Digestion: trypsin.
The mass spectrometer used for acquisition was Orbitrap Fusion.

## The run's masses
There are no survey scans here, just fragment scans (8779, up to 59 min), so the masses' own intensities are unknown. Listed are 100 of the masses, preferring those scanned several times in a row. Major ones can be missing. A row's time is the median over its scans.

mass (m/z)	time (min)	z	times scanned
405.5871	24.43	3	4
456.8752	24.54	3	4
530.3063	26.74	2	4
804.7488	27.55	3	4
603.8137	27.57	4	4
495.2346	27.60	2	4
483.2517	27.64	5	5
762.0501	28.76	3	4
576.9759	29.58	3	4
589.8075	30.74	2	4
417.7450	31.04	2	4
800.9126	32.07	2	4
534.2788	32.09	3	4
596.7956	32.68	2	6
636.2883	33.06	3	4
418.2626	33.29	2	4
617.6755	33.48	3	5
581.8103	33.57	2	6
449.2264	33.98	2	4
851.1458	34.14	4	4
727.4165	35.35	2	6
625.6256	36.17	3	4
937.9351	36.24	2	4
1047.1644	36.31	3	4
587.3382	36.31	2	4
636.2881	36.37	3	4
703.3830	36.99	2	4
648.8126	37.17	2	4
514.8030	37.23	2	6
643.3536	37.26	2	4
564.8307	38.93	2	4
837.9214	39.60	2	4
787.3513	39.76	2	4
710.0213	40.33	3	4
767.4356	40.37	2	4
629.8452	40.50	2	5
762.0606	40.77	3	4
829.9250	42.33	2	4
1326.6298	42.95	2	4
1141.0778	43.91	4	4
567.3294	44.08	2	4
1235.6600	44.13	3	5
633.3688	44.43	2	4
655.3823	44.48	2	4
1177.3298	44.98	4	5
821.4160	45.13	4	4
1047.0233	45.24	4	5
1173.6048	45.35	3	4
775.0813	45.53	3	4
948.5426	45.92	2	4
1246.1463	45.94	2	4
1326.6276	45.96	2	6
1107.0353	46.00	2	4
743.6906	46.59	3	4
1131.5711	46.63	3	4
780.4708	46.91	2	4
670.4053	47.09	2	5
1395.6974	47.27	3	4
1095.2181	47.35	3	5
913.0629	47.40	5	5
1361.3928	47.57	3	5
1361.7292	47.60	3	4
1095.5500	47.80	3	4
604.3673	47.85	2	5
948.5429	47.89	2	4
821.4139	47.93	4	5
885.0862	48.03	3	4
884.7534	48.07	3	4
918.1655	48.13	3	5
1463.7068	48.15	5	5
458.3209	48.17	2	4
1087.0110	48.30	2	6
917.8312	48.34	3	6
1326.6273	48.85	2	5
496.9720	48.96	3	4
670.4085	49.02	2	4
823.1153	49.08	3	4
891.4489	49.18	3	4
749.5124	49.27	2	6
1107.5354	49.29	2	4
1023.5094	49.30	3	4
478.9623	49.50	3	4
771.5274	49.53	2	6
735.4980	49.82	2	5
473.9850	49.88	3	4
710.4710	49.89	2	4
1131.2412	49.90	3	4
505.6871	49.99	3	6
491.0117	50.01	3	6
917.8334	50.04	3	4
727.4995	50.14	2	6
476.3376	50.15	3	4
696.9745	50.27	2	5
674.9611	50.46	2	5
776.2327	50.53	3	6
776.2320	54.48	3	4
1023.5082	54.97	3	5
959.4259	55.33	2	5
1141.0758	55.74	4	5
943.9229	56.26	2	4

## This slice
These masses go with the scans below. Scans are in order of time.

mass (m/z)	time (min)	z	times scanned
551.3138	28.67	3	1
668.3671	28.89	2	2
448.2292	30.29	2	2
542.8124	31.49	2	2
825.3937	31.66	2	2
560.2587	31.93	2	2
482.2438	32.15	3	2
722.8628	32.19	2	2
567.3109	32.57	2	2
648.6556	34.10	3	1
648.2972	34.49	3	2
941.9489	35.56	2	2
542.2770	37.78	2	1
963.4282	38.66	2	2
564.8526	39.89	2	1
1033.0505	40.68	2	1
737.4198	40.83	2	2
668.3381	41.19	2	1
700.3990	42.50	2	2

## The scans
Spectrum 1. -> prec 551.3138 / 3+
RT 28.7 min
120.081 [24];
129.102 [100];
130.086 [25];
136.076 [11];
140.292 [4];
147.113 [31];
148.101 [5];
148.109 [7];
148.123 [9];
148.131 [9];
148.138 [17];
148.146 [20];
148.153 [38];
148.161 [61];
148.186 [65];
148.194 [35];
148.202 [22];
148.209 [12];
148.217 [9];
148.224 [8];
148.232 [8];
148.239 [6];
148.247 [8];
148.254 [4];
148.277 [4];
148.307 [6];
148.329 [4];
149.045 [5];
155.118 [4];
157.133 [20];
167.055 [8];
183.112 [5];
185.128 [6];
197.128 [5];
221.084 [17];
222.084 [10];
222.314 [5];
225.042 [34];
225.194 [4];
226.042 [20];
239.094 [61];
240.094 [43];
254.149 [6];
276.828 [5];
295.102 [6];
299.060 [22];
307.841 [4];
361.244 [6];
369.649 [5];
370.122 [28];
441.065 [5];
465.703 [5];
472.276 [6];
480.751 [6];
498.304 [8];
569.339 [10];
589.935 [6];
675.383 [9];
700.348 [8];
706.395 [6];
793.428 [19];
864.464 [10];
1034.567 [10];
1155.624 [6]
What each peak is:
* 147.113 = y1 +K
* 361.244 = y3 +TI
* 498.304 = y4 +H
* 569.339 = y5 +A
* 706.395 = y6 +H
* 793.428 = y7 +S
* 864.464 = y8 +A
* 1034.567 = y10 +GL
* 675.383 = b7
* 129.102 = y1-H2O
* 130.086 = y1-NH3
* 183.112 = b2-NH3
* 148.109 = b3-H2O 2+
* 120.081 = Imm-F
Candidate sequences:
1) KALGTFGLASHAHTIK - 0.99

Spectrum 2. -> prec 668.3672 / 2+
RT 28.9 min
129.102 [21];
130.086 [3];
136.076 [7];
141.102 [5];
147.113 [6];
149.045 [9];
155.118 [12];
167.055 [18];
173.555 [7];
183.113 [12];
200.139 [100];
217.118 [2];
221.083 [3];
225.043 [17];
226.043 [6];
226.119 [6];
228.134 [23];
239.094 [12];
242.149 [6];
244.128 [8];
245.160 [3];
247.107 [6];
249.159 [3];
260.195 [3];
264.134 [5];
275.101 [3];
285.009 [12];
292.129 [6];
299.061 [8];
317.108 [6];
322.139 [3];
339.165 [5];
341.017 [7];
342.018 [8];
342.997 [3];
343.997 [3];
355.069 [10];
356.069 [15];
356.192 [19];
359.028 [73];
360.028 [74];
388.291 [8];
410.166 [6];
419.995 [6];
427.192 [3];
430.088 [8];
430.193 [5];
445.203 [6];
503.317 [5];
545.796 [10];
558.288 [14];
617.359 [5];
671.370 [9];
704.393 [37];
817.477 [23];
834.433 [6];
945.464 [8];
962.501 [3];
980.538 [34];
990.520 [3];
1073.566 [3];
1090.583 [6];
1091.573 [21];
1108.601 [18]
What each peak is:
* 147.113 = y1 +K
* 260.195 = y2 +I
* 388.291 = y3 +K
* 503.317 = y4 +D
* 617.359 = y5 +N
* 704.393 = y6 +S
* 817.477 = y7 +I
* 980.538 = y8 +Y
* 1108.601 = y9 +Q
* 228.134 = b2 +NI
* 356.192 = b3 +Q
* 129.102 = y1-H2O
* 130.086 = y1-NH3
* 1090.583 = y9-H2O
* 1091.573 = y9-NH3
* 545.796 = y9-H2O 2+
* 339.165 = b3-NH3
* 200.139 = a2
* 242.149 = int IQ
* 244.128 = int DK
* 264.134 = int QY-CO
* 292.129 = int QY
* 317.108 = int SND
* 430.193 = int ISND
* 445.203 = int SNDK
* 136.076 = Imm-Y
Candidate sequences:
1) NIQYISNDKIK - 0.99

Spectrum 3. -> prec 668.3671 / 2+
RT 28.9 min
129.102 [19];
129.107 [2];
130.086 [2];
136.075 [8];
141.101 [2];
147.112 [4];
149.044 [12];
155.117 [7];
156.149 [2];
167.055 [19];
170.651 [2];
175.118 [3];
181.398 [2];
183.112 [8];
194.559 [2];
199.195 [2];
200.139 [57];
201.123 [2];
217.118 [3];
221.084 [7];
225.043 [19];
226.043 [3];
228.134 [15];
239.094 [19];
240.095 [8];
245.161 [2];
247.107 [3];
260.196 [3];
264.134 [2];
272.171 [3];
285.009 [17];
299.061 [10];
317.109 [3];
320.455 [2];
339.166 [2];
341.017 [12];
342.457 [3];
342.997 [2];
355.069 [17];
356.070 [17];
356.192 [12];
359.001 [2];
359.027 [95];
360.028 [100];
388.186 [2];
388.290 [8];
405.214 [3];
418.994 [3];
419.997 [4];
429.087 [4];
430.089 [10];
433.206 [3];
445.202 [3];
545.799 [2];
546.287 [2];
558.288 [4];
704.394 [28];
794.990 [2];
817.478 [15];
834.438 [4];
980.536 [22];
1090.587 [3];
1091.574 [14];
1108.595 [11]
The same precursor as scan 2 and at about the same time. The peaks in common include scan 2's b3, y1, y2, y3, y6, y7, y8 and y9.
What each peak is:
* 147.112 = y1 +K
* 260.196 = y2 +I
* 388.290 = y3 +K
* 704.394 = y6 +SND
* 817.478 = y7 +I
* 980.536 = y8 +Y
* 1108.595 = y9 +Q
* 228.134 = b2 +NI
* 356.192 = b3 +Q
* 129.102 = y1-H2O
* 130.086 = y1-NH3
* 1090.587 = y9-H2O
* 1091.574 = y9-NH3
* 545.799 = y9-H2O 2+
* 546.287 = y9-NH3 2+
* 339.166 = b3-NH3
* 200.139 = a2
* 317.109 = int SND
* 405.214 = int IQY
* 445.202 = int SNDK
* 136.075 = Imm-Y
Candidate sequences:
1) NIQYISNDKIK - 0.99

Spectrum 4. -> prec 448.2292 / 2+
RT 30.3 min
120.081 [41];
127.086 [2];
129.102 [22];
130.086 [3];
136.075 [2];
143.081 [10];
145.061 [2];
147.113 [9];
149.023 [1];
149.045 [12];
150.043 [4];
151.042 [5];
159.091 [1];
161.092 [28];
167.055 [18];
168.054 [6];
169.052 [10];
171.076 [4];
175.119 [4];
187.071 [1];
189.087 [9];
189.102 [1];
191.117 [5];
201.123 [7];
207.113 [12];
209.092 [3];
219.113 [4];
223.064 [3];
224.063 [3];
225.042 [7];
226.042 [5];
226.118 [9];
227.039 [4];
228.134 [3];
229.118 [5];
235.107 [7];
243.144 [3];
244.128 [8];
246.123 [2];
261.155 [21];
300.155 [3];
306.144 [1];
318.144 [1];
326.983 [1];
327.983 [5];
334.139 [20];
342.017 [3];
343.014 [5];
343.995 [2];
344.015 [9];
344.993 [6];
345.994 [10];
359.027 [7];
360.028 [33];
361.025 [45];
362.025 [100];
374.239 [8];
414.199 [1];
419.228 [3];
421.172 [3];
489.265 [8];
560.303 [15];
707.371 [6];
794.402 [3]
What each peak is:
* 147.113 = y1 +K
* 261.155 = y2 +N
* 374.239 = y3 +L
* 489.265 = y4 +D
* 560.303 = y5 +A
* 707.371 = y6 +F
* 794.402 = y7 +S
* 189.087 = b2 +TS
* 129.102 = y1-H2O
* 130.086 = y1-NH3
* 243.144 = y2-H2O
* 244.128 = y2-NH3
* 171.076 = b2-H2O
* 318.144 = b3-H2O
* 161.092 = a2
* 300.155 = int ADL
* 306.144 = int SFA
* 334.139 = int FAD
* 414.199 = int ADLN
* 421.172 = int SFAD
* 120.081 = Imm-F
Candidate sequences:
1) TSFADLNK - 0.99

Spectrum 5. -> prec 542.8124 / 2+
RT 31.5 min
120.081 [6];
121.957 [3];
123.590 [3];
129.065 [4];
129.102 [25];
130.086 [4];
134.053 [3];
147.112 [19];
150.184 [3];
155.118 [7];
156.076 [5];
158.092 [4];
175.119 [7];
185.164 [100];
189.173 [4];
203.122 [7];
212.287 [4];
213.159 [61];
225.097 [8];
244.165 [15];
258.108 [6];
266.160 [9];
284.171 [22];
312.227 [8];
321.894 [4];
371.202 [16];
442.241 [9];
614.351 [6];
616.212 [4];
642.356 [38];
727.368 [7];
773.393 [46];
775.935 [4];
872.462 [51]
What each peak is:
* 147.112 = y1 +K
* 284.171 = y2 +H
* 371.202 = y3 +S
* 442.241 = y4 +A
* 642.356 = y6 +SL
* 773.393 = y7 +M
* 872.462 = y8 +V
* 213.159 = b2 +LV
* 312.227 = b3 +V
* 129.102 = y1-H2O
* 130.086 = y1-NH3
* 266.160 = y2-H2O
* 185.164 = a2
* 225.097 = int SH
Candidate sequences:
1) LVVMSLASHK - 0.99

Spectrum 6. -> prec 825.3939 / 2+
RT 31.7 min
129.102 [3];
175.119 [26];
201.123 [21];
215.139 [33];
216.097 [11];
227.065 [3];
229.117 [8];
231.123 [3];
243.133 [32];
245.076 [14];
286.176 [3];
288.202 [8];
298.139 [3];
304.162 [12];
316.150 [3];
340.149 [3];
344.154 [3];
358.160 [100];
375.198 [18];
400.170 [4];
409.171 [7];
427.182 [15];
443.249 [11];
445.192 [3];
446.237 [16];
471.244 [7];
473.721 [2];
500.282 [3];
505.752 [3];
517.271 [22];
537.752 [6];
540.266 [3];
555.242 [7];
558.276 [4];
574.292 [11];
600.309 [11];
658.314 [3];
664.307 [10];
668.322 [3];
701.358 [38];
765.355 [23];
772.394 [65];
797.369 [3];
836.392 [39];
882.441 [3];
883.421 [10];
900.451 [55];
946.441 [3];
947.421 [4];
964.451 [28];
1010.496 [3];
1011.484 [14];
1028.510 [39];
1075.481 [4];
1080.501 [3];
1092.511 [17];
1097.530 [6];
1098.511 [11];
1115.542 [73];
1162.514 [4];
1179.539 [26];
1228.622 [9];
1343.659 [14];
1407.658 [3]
What each peak is:
* 175.119 = y1 +R
* 304.162 = y2 +E
* 375.198 = y3 +A
* 446.237 = y4 +A
* 517.271 = y5 +A
* 664.307 = y6 +M(ox)
* 765.355 = y7 +T
* 836.392 = y8 +A
* 964.451 = y9 +Q
* 1092.511 = y10 +Q
* 1179.539 = y11 +S
* 1407.658 = y13 +DL
* 243.133 = b2 +IE
* 358.160 = b3 +D
* 471.244 = b4 +L
* 558.276 = b5 +S
* 600.309 = y6-CH4SO
* 701.358 = y7-CH4SO
* 772.394 = y8-CH4SO
* 900.451 = y9-CH4SO
* 946.441 = y9-H2O
* 947.421 = y9-NH3
* 473.721 = y9-H2O 2+
* 1028.510 = y10-CH4SO
* 1075.481 = y10-NH3
* 537.752 = y10-H2O 2+
* 1115.542 = y11-CH4SO
* 1162.514 = y11-NH3
* 1228.622 = y12-CH4SO
* 1343.659 = y13-CH4SO
* 340.149 = b3-H2O
* 540.266 = b5-H2O
* 668.322 = b6-H2O
* 797.369 = b7-NH3
* 215.139 = a2
* 443.249 = a4
* 201.123 = int LS
* 216.097 = int SQ
* 227.065 = int ED-H2O
* 229.117 = int DL
* 245.076 = int ED
* 298.139 = int DLS-H2O
* 316.150 = int DLS
* 344.154 = int SQQ
* 445.192 = int EDLS
Candidate sequences:
1) IEDLSQQATM(ox)AAAER - 0.99

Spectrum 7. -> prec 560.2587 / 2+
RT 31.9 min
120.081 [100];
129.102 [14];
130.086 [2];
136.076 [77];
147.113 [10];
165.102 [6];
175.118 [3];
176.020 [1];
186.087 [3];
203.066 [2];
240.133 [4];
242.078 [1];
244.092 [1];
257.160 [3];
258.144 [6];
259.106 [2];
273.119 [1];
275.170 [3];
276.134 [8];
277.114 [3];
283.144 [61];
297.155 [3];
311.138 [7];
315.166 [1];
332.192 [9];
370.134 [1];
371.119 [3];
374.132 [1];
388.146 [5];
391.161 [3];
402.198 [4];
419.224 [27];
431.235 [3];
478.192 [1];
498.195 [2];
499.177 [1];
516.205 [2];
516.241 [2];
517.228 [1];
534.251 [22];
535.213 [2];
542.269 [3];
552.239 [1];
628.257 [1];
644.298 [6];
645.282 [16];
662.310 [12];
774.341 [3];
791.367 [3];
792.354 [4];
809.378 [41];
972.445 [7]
What each peak is:
* 147.113 = y1 +K
* 275.170 = y2 +Q
* 332.192 = y3 +G
* 419.224 = y4 +S
* 534.251 = y5 +D
* 662.310 = y6 +Q
* 809.378 = y7 +F
* 972.445 = y8 +Y
* 311.138 = b2 +FY
* 129.102 = y1-H2O
* 130.086 = y1-NH3
* 257.160 = y2-H2O
* 258.144 = y2-NH3
* 315.166 = y3-NH3
* 402.198 = y4-NH3
* 516.241 = y5-H2O
* 517.228 = y5-NH3
* 644.298 = y6-H2O
* 645.282 = y6-NH3
* 791.367 = y7-H2O
* 792.354 = y7-NH3
* 283.144 = a2
* 186.087 = int GQ
* 203.066 = int DS
* 244.092 = int QD
* 273.119 = int SGQ
* 276.134 = int FQ
* 388.146 = int QDSG
* 391.161 = int FQD
* 478.192 = int FQDS
* 120.081 = Imm-F
* 136.076 = Imm-Y
Candidate sequences:
1) FYFQDSGQK - 0.99

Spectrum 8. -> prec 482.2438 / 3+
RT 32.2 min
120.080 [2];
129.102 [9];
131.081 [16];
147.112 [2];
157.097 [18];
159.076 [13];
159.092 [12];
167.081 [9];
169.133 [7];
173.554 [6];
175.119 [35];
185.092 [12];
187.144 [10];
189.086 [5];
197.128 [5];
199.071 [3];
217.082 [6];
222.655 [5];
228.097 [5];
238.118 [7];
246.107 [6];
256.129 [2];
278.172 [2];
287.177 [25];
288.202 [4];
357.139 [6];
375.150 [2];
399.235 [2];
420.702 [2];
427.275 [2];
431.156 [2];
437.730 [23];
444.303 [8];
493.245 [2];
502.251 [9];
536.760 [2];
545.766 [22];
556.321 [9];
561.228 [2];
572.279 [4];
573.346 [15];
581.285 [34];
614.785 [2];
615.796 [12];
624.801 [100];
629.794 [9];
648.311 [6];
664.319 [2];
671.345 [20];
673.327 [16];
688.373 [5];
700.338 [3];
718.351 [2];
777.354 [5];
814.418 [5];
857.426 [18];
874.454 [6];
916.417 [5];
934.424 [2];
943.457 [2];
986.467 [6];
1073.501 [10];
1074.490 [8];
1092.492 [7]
What each peak is:
* 175.119 = y1 +R
* 444.303 = y3 +LR
* 222.655 = y3 2+
* 573.346 = y4 +E
* 287.177 = y4 2+
* 688.373 = y5 +D
* 874.454 = y6 +W
* 437.730 = y6 2+
* 502.251 = y7 2+ +E
* 545.766 = y8 2+ +S
* 581.285 = y9 2+ +A
* 624.801 = y10 2+ +S
* 673.327 = y11 2+ +P
* 197.128 = b2 +VP
* 427.275 = y3-NH3
* 556.321 = y4-NH3
* 278.172 = y4-H2O 2+
* 671.345 = y5-NH3
* 857.426 = y6-NH3
* 986.467 = y7-NH3
* 493.245 = y7-H2O 2+
* 1073.501 = y8-NH3
* 536.760 = y8-H2O 2+
* 572.279 = y9-H2O 2+
* 615.796 = y10-H2O 2+
* 664.319 = y11-H2O 2+
* 169.133 = a2
* 131.081 = int SA-CO
* 157.097 = int PS-CO
* 159.076 = int SA
* 167.081 = int PS-H2O
* 185.092 = int PS
* 189.086 = int SE-CO
* 199.071 = int SE-H2O
* 217.082 = int SE
* 228.097 = int SAS-H2O
* 238.118 = int PSA-H2O
* 246.107 = int SAS
* 256.129 = int PSA
* 375.150 = int SASE
* 399.235 = int ELR
* 431.156 = int EWD
* 159.092 = Imm-W
Candidate sequences:
1) VPSASEWDELRR - 0.99

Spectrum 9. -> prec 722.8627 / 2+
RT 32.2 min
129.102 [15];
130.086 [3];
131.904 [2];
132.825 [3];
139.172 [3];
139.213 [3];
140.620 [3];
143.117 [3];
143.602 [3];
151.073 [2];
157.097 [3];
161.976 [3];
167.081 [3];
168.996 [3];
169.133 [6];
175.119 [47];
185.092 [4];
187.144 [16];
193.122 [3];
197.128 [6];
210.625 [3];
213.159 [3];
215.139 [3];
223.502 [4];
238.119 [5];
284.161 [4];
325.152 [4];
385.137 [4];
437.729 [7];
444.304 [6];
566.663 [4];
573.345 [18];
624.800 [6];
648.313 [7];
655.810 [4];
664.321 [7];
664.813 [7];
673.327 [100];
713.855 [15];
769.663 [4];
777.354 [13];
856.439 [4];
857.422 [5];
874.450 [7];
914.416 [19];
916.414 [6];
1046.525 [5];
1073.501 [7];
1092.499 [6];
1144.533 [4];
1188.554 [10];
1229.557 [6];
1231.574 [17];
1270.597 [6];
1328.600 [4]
Same neutral mass as scan 8, at another charge and at about the same time. The peaks in common include that scan's b2, y1, y3, y4, y6, y6 2+, y10 2+ and y11 2+.
What each peak is:
* 175.119 = y1 +R
* 444.304 = y3 +LR
* 573.345 = y4 +E
* 874.450 = y6 +WD
* 437.729 = y6 2+
* 624.800 = y10 2+
* 673.327 = y11 2+ +P
* 197.128 = b2 +VP
* 284.161 = b3 +S
* 1270.597 = b11
* 856.439 = y6-H2O
* 857.422 = y6-NH3
* 1073.501 = y8-NH3
* 1144.533 = y9-NH3
* 1231.574 = y10-NH3
* 664.321 = y11-H2O 2+
* 664.813 = y11-NH3 2+
* 169.133 = a2
* 713.855 = p-H2O 2+
* 157.097 = int PS-CO
* 167.081 = int PS-H2O
* 185.092 = int PS
Candidate sequences:
1) VPSASEWDELRR - 0.99

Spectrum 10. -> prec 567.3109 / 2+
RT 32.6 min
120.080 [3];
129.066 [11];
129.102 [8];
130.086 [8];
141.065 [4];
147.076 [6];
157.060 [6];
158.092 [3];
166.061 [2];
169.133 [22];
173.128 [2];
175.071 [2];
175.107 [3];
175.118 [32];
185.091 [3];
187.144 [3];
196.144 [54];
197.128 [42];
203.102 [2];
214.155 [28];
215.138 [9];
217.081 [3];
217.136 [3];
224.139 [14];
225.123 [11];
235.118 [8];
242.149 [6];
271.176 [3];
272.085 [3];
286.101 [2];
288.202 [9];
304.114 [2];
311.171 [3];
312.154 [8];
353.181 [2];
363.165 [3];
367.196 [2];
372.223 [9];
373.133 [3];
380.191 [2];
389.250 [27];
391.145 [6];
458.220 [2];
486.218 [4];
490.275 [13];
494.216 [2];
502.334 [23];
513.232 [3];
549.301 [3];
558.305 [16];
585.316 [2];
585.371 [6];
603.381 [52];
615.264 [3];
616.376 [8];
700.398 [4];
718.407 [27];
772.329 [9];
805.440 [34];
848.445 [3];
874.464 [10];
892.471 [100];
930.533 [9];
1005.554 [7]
What each peak is:
* 175.118 = y1 +R
* 288.202 = y2 +L
* 389.250 = y3 +T
* 502.334 = y4 +I
* 603.381 = y5 +T
* 718.407 = y6 +D
* 805.440 = y7 +S
* 892.471 = y8 +S
* 1005.554 = y9 +L
* 242.149 = b2 +QL
* 158.092 = y1-NH3
* 271.176 = y2-NH3
* 372.223 = y3-NH3
* 585.371 = y5-H2O
* 700.398 = y6-H2O
* 874.464 = y8-H2O
* 224.139 = b2-H2O
* 225.123 = b2-NH3
* 311.171 = b3-H2O
* 312.154 = b3-NH3
* 513.232 = b5-H2O
* 615.264 = b6-NH3
* 214.155 = a2
* 558.305 = p-H2O 2+
* 147.076 = int SS-CO
* 157.060 = int SS-H2O
* 175.071 = int SS
* 187.144 = int TI-CO
* 197.128 = int TI-H2O
* 215.138 = int TI
* 217.081 = int DT
* 286.101 = int SDT-H2O
* 304.114 = int SDT
* 391.145 = int SSDT
Candidate sequences:
1) QLSSDTITLR - 0.99

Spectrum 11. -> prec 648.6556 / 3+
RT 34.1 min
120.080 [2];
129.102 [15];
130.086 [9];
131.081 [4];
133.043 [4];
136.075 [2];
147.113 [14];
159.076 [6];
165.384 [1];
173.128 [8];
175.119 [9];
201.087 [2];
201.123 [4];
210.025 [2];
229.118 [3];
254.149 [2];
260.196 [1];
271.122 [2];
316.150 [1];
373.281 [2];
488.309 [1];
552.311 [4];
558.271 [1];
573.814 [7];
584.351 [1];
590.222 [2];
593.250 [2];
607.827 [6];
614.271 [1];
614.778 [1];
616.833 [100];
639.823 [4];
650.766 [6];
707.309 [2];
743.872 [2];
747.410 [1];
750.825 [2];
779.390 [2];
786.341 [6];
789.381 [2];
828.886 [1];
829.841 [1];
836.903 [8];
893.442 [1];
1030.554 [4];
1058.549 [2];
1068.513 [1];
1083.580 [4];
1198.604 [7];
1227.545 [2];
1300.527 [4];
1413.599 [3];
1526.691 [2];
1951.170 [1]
What each peak is:
* 147.113 = y1 +K
* 260.196 = y2 +I
* 373.281 = y3 +L
* 488.309 = y4 +D
* 1083.580 = y8
* 1198.604 = y9 +D
* 743.872 = y11 2+ +C(cam)K
* 779.390 = y12 2+ +A
* 836.903 = y13 2+ +D
* 558.271 = y13 3+
* 893.442 = y14 2+ +I
* 159.076 = b2 +AS
* 786.341 = b13 2+
* 129.102 = y1-H2O
* 130.086 = y1-NH3
* 254.149 = b3-H2O
* 131.081 = a2
* 316.150 = int SID
* 120.080 = Imm-F
* 133.043 = Imm-C(cam)
* 136.075 = Imm-Y
Candidate sequences:
1) ASIDAC(cam)KDYFREDLIK - 0.99

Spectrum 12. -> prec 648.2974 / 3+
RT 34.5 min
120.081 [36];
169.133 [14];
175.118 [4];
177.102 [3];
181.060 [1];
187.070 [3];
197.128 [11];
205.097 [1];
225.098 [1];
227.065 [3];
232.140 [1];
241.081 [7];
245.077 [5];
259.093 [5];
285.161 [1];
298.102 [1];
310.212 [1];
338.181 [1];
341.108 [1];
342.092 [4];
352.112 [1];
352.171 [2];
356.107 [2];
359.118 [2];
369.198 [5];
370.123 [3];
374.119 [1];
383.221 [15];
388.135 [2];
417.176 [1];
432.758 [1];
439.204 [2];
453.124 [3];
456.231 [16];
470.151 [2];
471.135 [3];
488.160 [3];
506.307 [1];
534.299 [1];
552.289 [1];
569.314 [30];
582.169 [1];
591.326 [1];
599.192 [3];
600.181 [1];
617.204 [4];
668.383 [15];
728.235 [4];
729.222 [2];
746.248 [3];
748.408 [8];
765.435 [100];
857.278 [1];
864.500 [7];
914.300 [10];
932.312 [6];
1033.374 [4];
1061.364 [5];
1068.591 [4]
What each peak is:
* 175.118 = y1 +R
* 232.140 = y2 +G
* 369.198 = y3 +H
* 456.231 = y4 +S
* 569.314 = y5 +I
* 285.161 = y5 2+
* 668.383 = y6 +V
* 765.435 = y7 +P
* 383.221 = y7 2+
* 864.500 = y8 +V
* 432.758 = y8 2+
* 1068.591 = y10 +GF
* 359.118 = b3 +QDD
* 488.160 = b4 +E
* 617.204 = b5 +E
* 746.248 = b6 +E
* 932.312 = b8 +EG
* 352.171 = y3-NH3
* 439.204 = y4-NH3
* 552.289 = y5-NH3
* 748.408 = y7-NH3
* 227.065 = b2-NH3
* 341.108 = b3-H2O
* 342.092 = b3-NH3
* 470.151 = b4-H2O
* 471.135 = b4-NH3
* 599.192 = b5-H2O
* 600.181 = b5-NH3
* 728.235 = b6-H2O
* 729.222 = b6-NH3
* 857.278 = b7-H2O
* 914.300 = b8-H2O
* 1061.364 = b9-H2O
* 169.133 = int VP-CO
* 177.102 = int GF-CO
* 187.070 = int EG
* 197.128 = int VP
* 205.097 = int GF
* 225.098 = int SH
* 241.081 = int EE-H2O
* 245.077 = int DE
* 259.093 = int EE
* 310.212 = int PVI
* 338.181 = int ISH
* 356.107 = int DEE-H2O
* 370.123 = int EEE-H2O
* 374.119 = int DEE
* 388.135 = int EEE
* 534.299 = int PVISH
* 591.326 = int PVISHG
* 120.081 = Imm-F
Candidate sequences:
1) QDDEEEEGFVPVISHGR - 0.99

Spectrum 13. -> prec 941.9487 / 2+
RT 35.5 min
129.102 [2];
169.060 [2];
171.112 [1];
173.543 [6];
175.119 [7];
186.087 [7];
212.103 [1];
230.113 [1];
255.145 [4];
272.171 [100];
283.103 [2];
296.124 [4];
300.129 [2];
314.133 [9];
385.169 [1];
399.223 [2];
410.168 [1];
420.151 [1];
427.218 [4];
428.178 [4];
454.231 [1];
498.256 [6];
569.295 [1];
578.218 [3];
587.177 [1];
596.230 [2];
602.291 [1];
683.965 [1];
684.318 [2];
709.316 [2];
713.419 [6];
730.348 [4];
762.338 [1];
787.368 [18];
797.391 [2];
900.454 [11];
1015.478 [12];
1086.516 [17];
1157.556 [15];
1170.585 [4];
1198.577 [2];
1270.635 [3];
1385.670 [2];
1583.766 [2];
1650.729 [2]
What each peak is:
* 175.119 = y1 +R
* 272.171 = y2 +P
* 602.291 = y5 +NTD
* 730.348 = y7 +GA
* 787.368 = y8 +G
* 900.454 = y9 +I
* 1015.478 = y10 +D
* 1086.516 = y11 +A
* 1157.556 = y12 +A
* 1270.635 = y13 +L
* 1385.670 = y14 +D
* 1583.766 = y16 +PT
* 186.087 = b2 +AN
* 300.129 = b3 +N
* 255.145 = y2-NH3
* 169.060 = b2-NH3
* 283.103 = b3-NH3
* 596.230 = b6-NH3
* 709.316 = b7-NH3
* 171.112 = int IG
* 212.103 = int NP
* 296.124 = int PTD-H2O
* 314.133 = int PTD
* 427.218 = int PTDL
* 428.178 = int NPTD
* 498.256 = int PTDLA
* 569.295 = int PTDLAA
Candidate sequences:
1) ANNPTDLAADIGGANTDPR - 0.99

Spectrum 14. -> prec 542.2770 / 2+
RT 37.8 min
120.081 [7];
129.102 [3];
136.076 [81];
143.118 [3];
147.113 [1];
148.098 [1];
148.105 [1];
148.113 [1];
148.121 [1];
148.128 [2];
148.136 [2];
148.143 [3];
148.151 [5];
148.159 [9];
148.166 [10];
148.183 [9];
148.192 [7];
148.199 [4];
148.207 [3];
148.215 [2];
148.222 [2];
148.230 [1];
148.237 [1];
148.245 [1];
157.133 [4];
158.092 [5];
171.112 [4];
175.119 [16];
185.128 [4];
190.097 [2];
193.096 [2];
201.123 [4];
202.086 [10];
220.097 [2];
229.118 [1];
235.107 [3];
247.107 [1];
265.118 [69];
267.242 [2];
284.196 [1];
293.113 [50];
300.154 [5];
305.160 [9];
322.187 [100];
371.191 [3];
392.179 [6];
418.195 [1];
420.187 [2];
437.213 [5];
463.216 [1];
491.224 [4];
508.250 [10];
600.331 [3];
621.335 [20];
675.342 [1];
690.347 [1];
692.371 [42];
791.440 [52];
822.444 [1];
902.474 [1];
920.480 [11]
What each peak is:
* 175.119 = y1 +R
* 322.187 = y2 +F
* 437.213 = y3 +D
* 508.250 = y4 +A
* 621.335 = y5 +L
* 692.371 = y6 +A
* 791.440 = y7 +V
* 920.480 = y8 +E
* 293.113 = b2 +YE
* 392.179 = b3 +V
* 463.216 = b4 +A
* 158.092 = y1-NH3
* 305.160 = y2-NH3
* 420.187 = y3-NH3
* 491.224 = y4-NH3
* 675.342 = y6-NH3
* 902.474 = y8-H2O
* 265.118 = a2
* 143.118 = int VA-CO
* 157.133 = int AL-CO
* 171.112 = int VA
* 185.128 = int AL
* 201.123 = int EV-CO
* 229.118 = int EV
* 284.196 = int VAL
* 300.154 = int EVA
* 371.191 = int ALAD
* 120.081 = Imm-F
* 136.076 = Imm-Y
Candidate sequences:
1) YEVALADFR - 0.99

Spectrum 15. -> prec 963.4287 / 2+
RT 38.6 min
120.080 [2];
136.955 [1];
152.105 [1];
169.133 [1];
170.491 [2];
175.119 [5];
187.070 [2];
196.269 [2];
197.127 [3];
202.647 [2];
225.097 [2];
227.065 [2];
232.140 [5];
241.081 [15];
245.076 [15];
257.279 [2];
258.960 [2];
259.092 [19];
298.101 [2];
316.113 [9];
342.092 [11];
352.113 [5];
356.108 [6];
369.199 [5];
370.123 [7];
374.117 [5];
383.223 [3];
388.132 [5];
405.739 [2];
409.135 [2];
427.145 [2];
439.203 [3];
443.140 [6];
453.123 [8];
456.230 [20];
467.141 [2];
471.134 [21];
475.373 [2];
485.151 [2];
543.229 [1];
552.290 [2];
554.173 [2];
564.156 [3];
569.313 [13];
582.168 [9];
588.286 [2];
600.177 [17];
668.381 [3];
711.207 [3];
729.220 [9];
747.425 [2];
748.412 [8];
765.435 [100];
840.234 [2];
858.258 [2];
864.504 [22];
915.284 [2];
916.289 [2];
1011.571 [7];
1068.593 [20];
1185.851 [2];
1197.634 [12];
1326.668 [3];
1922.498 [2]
Relative to scan 12, this peptide measures about 17.03 Da lighter. Recurring here: that scan's y2, y3, y4, y5, y6, y7, y8 and y10. Shifted by that mass: that scan's b3 to 342.092, b4 to 471.134, b5 to 600.177, b6 to 729.220, b8 to 915.284.
What each peak is:
* 175.119 = y1 +R
* 232.140 = y2 +G
* 369.199 = y3 +H
* 456.230 = y4 +S
* 569.313 = y5 +I
* 668.381 = y6 +V
* 765.435 = y7 +P
* 864.504 = y8 +V
* 1011.571 = y9 +F
* 1068.593 = y10 +G
* 1197.634 = y11 +E
* 1326.668 = y12 +E
* 227.065 = b2 +(pyro)-QD
* 342.092 = b3 +D
* 471.134 = b4 +E
* 600.177 = b5 +E
* 729.220 = b6 +E
* 858.258 = b7 +E
* 915.284 = b8 +G
* 439.203 = y4-NH3
* 552.290 = y5-NH3
* 747.425 = y7-H2O
* 748.412 = y7-NH3
* 453.123 = b4-H2O
* 582.168 = b5-H2O
* 711.207 = b6-H2O
* 443.140 = a4
* 169.133 = int VP-CO
* 187.070 = int EG
* 197.127 = int VP
* 225.097 = int SH
* 241.081 = int EE-H2O
* 245.076 = int DE
* 259.092 = int EE
* 298.101 = int EEG-H2O
* 316.113 = int EEG
* 356.108 = int DEE-H2O
* 370.123 = int EEE-H2O
* 374.117 = int DEE
* 388.132 = int EEE
* 120.080 = Imm-F
* 916.289 = b8 13C
Candidate sequences:
1) (pyro)-QDDEEEEGFVPVISHGR - 0.99

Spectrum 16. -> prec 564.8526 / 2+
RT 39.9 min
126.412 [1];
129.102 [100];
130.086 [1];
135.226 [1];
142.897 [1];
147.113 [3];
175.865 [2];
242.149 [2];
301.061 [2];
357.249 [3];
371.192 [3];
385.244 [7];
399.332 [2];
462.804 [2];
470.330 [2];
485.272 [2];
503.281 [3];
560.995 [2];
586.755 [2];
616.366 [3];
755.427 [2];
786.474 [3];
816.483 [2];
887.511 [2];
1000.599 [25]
What each peak is:
* 147.113 = y1 +K
* 503.281 = y4 +QEV
* 616.366 = y5 +L
* 786.474 = y7 +GI
* 887.511 = y8 +T
* 1000.599 = y9 +L
* 129.102 = y1-H2O
* 130.086 = y1-NH3
* 485.272 = y4-H2O
* 371.192 = int LQE
* 385.244 = int LTGI
Candidate sequences:
1) KLTGILQEVK - 0.99

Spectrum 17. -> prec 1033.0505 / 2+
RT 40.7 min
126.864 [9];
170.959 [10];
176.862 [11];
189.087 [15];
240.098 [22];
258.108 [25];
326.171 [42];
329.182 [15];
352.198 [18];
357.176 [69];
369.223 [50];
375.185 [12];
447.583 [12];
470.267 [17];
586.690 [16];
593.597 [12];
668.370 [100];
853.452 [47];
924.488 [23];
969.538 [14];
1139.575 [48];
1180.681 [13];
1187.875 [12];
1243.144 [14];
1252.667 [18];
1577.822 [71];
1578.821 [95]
What each peak is:
* 369.223 = y3 +PPR
* 470.267 = y4 +T
* 668.370 = y6 +PT
* 853.452 = y8 +GQ
* 924.488 = y9 +A
* 1139.575 = y11 +SQ
* 1252.667 = y12 +L
* 1577.822 = y15 +PDL
* 189.087 = b2 +TS
* 375.185 = b4 +SV
* 352.198 = y3-NH3
* 258.108 = b3-H2O
* 357.176 = b4-H2O
* 326.171 = int LPD
* 329.182 = int LSQ
* 1578.821 = y15 13C
Candidate sequences:
1) TSSVLPDLLSQAGQPTTPPR - 0.99

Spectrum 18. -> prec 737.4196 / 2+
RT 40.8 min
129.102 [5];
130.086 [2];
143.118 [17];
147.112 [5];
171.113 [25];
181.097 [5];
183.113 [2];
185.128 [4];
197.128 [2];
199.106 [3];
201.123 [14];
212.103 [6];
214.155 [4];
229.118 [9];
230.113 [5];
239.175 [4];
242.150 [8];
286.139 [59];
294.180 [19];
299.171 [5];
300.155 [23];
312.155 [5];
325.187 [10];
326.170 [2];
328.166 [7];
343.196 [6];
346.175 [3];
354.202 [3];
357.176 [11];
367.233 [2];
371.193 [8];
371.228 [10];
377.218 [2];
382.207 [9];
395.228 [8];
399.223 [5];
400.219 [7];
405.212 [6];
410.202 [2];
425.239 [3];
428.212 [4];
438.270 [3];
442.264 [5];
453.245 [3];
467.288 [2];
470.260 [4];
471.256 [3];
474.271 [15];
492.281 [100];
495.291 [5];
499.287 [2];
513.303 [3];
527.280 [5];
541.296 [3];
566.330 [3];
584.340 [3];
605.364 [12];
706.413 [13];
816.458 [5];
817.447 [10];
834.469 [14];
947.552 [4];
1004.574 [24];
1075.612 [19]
What each peak is:
* 147.112 = y1 +K
* 294.180 = y2 +F
* 395.228 = y3 +T
* 492.281 = y4 +P
* 605.364 = y5 +L
* 706.413 = y6 +T
* 834.469 = y7 +Q
* 947.552 = y8 +I
* 1004.574 = y9 +G
* 1075.612 = y10 +A
* 171.113 = b2 +VA
* 286.139 = b3 +D
* 399.223 = b4 +L
* 470.260 = b5 +A
* 527.280 = b6 +G
* 129.102 = y1-H2O
* 130.086 = y1-NH3
* 377.218 = y3-H2O
* 474.271 = y4-H2O
* 816.458 = y7-H2O
* 817.447 = y7-NH3
* 143.118 = a2
* 371.228 = a4
* 442.264 = a5
* 499.287 = a6
* 181.097 = int PT-H2O
* 185.128 = int LA
* 199.106 = int PT
* 201.123 = int DL-CO
* 212.103 = int QT-H2O
* 214.155 = int IQ-CO
* 229.118 = int DL
* 230.113 = int QT
* 242.150 = int IQ
* 299.171 = int GIQ
* 300.155 = int ADL
* 325.187 = int IQT-H2O
* 328.166 = int PTF-H2O
* 343.196 = int IQT
* 346.175 = int PTF
* 357.176 = int DLAG
* 371.193 = int ADLA
* 400.219 = int GIQT
Candidate sequences:
1) VADLAGIQTLPTFK - 0.99

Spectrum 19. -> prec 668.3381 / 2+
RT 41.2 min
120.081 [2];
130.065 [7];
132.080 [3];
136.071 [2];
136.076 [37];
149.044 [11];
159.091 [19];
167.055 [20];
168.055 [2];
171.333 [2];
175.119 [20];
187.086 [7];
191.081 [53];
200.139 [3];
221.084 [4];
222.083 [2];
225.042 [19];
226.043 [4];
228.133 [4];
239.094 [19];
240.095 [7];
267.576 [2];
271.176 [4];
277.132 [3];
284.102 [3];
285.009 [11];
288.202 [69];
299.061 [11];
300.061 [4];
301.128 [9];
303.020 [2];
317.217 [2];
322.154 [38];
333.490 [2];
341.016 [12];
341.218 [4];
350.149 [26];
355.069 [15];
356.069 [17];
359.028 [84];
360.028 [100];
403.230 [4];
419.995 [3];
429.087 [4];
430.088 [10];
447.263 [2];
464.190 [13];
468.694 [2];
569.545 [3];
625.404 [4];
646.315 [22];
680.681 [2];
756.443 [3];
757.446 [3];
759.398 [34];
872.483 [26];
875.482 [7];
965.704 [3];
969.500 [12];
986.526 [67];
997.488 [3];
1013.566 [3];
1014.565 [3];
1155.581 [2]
What each peak is:
* 175.119 = y1 +R
* 288.202 = y2 +I
* 403.230 = y3 +D
* 646.315 = y5 +NE
* 759.398 = y6 +L
* 872.483 = y7 +L
* 986.526 = y8 +N
* 350.149 = b2 +YW
* 464.190 = b3 +N
* 271.176 = y2-NH3
* 969.500 = y8-NH3
* 1155.581 = y9-NH3
* 322.154 = a2
* 200.139 = int NL-CO
* 228.133 = int NL
* 301.128 = int WN
* 341.218 = int NLL
* 136.076 = Imm-Y
* 159.091 = Imm-W
Candidate sequences:
1) YWNLLNEDIR - 0.99
Probable second peptide in the scan: LRELLMAQGLSASALEGLK (3+), giving y3 317.217, b5 625.404, b6 756.443, y9 875.482

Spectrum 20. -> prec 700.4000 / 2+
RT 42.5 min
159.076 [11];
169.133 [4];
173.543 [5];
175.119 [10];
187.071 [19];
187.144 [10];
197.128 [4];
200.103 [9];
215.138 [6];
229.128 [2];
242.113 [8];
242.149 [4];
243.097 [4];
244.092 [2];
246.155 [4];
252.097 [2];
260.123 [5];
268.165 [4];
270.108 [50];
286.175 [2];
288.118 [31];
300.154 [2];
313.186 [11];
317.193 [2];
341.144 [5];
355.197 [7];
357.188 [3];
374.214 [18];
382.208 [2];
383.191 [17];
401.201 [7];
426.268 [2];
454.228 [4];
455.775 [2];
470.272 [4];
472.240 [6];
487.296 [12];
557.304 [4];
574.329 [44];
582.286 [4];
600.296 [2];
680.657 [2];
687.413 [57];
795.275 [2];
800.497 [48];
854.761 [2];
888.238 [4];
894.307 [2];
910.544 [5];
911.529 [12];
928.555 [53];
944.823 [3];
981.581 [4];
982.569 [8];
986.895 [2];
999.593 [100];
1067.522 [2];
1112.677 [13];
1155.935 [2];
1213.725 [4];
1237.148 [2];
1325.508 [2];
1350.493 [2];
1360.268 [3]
What each peak is:
* 175.119 = y1 +R
* 246.155 = y2 +A
* 317.193 = y3 +A
* 374.214 = y4 +G
* 487.296 = y5 +L
* 574.329 = y6 +S
* 687.413 = y7 +I
* 800.497 = y8 +L
* 928.555 = y9 +Q
* 999.593 = y10 +A
* 1112.677 = y11 +I
* 1213.725 = y12 +T
* 187.071 = b2 +DA
* 288.118 = b3 +T
* 401.201 = b4 +I
* 472.240 = b5 +A
* 600.296 = b6 +Q
* 229.128 = y2-NH3
* 357.188 = y4-NH3
* 470.272 = y5-NH3
* 557.304 = y6-NH3
* 910.544 = y9-H2O
* 911.529 = y9-NH3
* 455.775 = y9-H2O 2+
* 981.581 = y10-H2O
* 982.569 = y10-NH3
* 270.108 = b3-H2O
* 383.191 = b4-H2O
* 454.228 = b5-H2O
* 582.286 = b6-H2O
* 159.076 = a2
* 260.123 = a3
* 187.144 = int TI-CO
* 197.128 = int TI-H2O
* 200.103 = int AQ
* 215.138 = int TI
* 242.149 = int QL
* 268.165 = int ATI-H2O
* 286.175 = int ATI
* 313.186 = int IAQ
* 426.268 = int IAQL
Candidate sequences:
1) DATIAQLISLGAAR - 0.99

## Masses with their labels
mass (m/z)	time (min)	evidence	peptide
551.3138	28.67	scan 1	KALGTFGLASHAHTIK
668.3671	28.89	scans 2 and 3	NIQYISNDKIK
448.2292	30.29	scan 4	TSFADLNK
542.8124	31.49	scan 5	LVVMSLASHK
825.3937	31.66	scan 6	IEDLSQQATM(ox)AAAER
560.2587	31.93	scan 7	FYFQDSGQK
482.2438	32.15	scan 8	VPSASEWDELRR
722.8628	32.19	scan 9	VPSASEWDELRR
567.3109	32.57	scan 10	QLSSDTITLR
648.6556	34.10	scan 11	ASIDAC(cam)KDYFREDLIK
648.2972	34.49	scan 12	QDDEEEEGFVPVISHGR
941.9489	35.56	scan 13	ANNPTDLAADIGGANTDPR
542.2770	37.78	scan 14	YEVALADFR
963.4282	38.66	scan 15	(pyro)-QDDEEEEGFVPVISHGR
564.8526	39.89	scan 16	KLTGILQEVK
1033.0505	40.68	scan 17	TSSVLPDLLSQAGQPTTPPR
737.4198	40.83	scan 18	VADLAGIQTLPTFK
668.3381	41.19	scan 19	YWNLLNEDIR
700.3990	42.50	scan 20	DATIAQLISLGAAR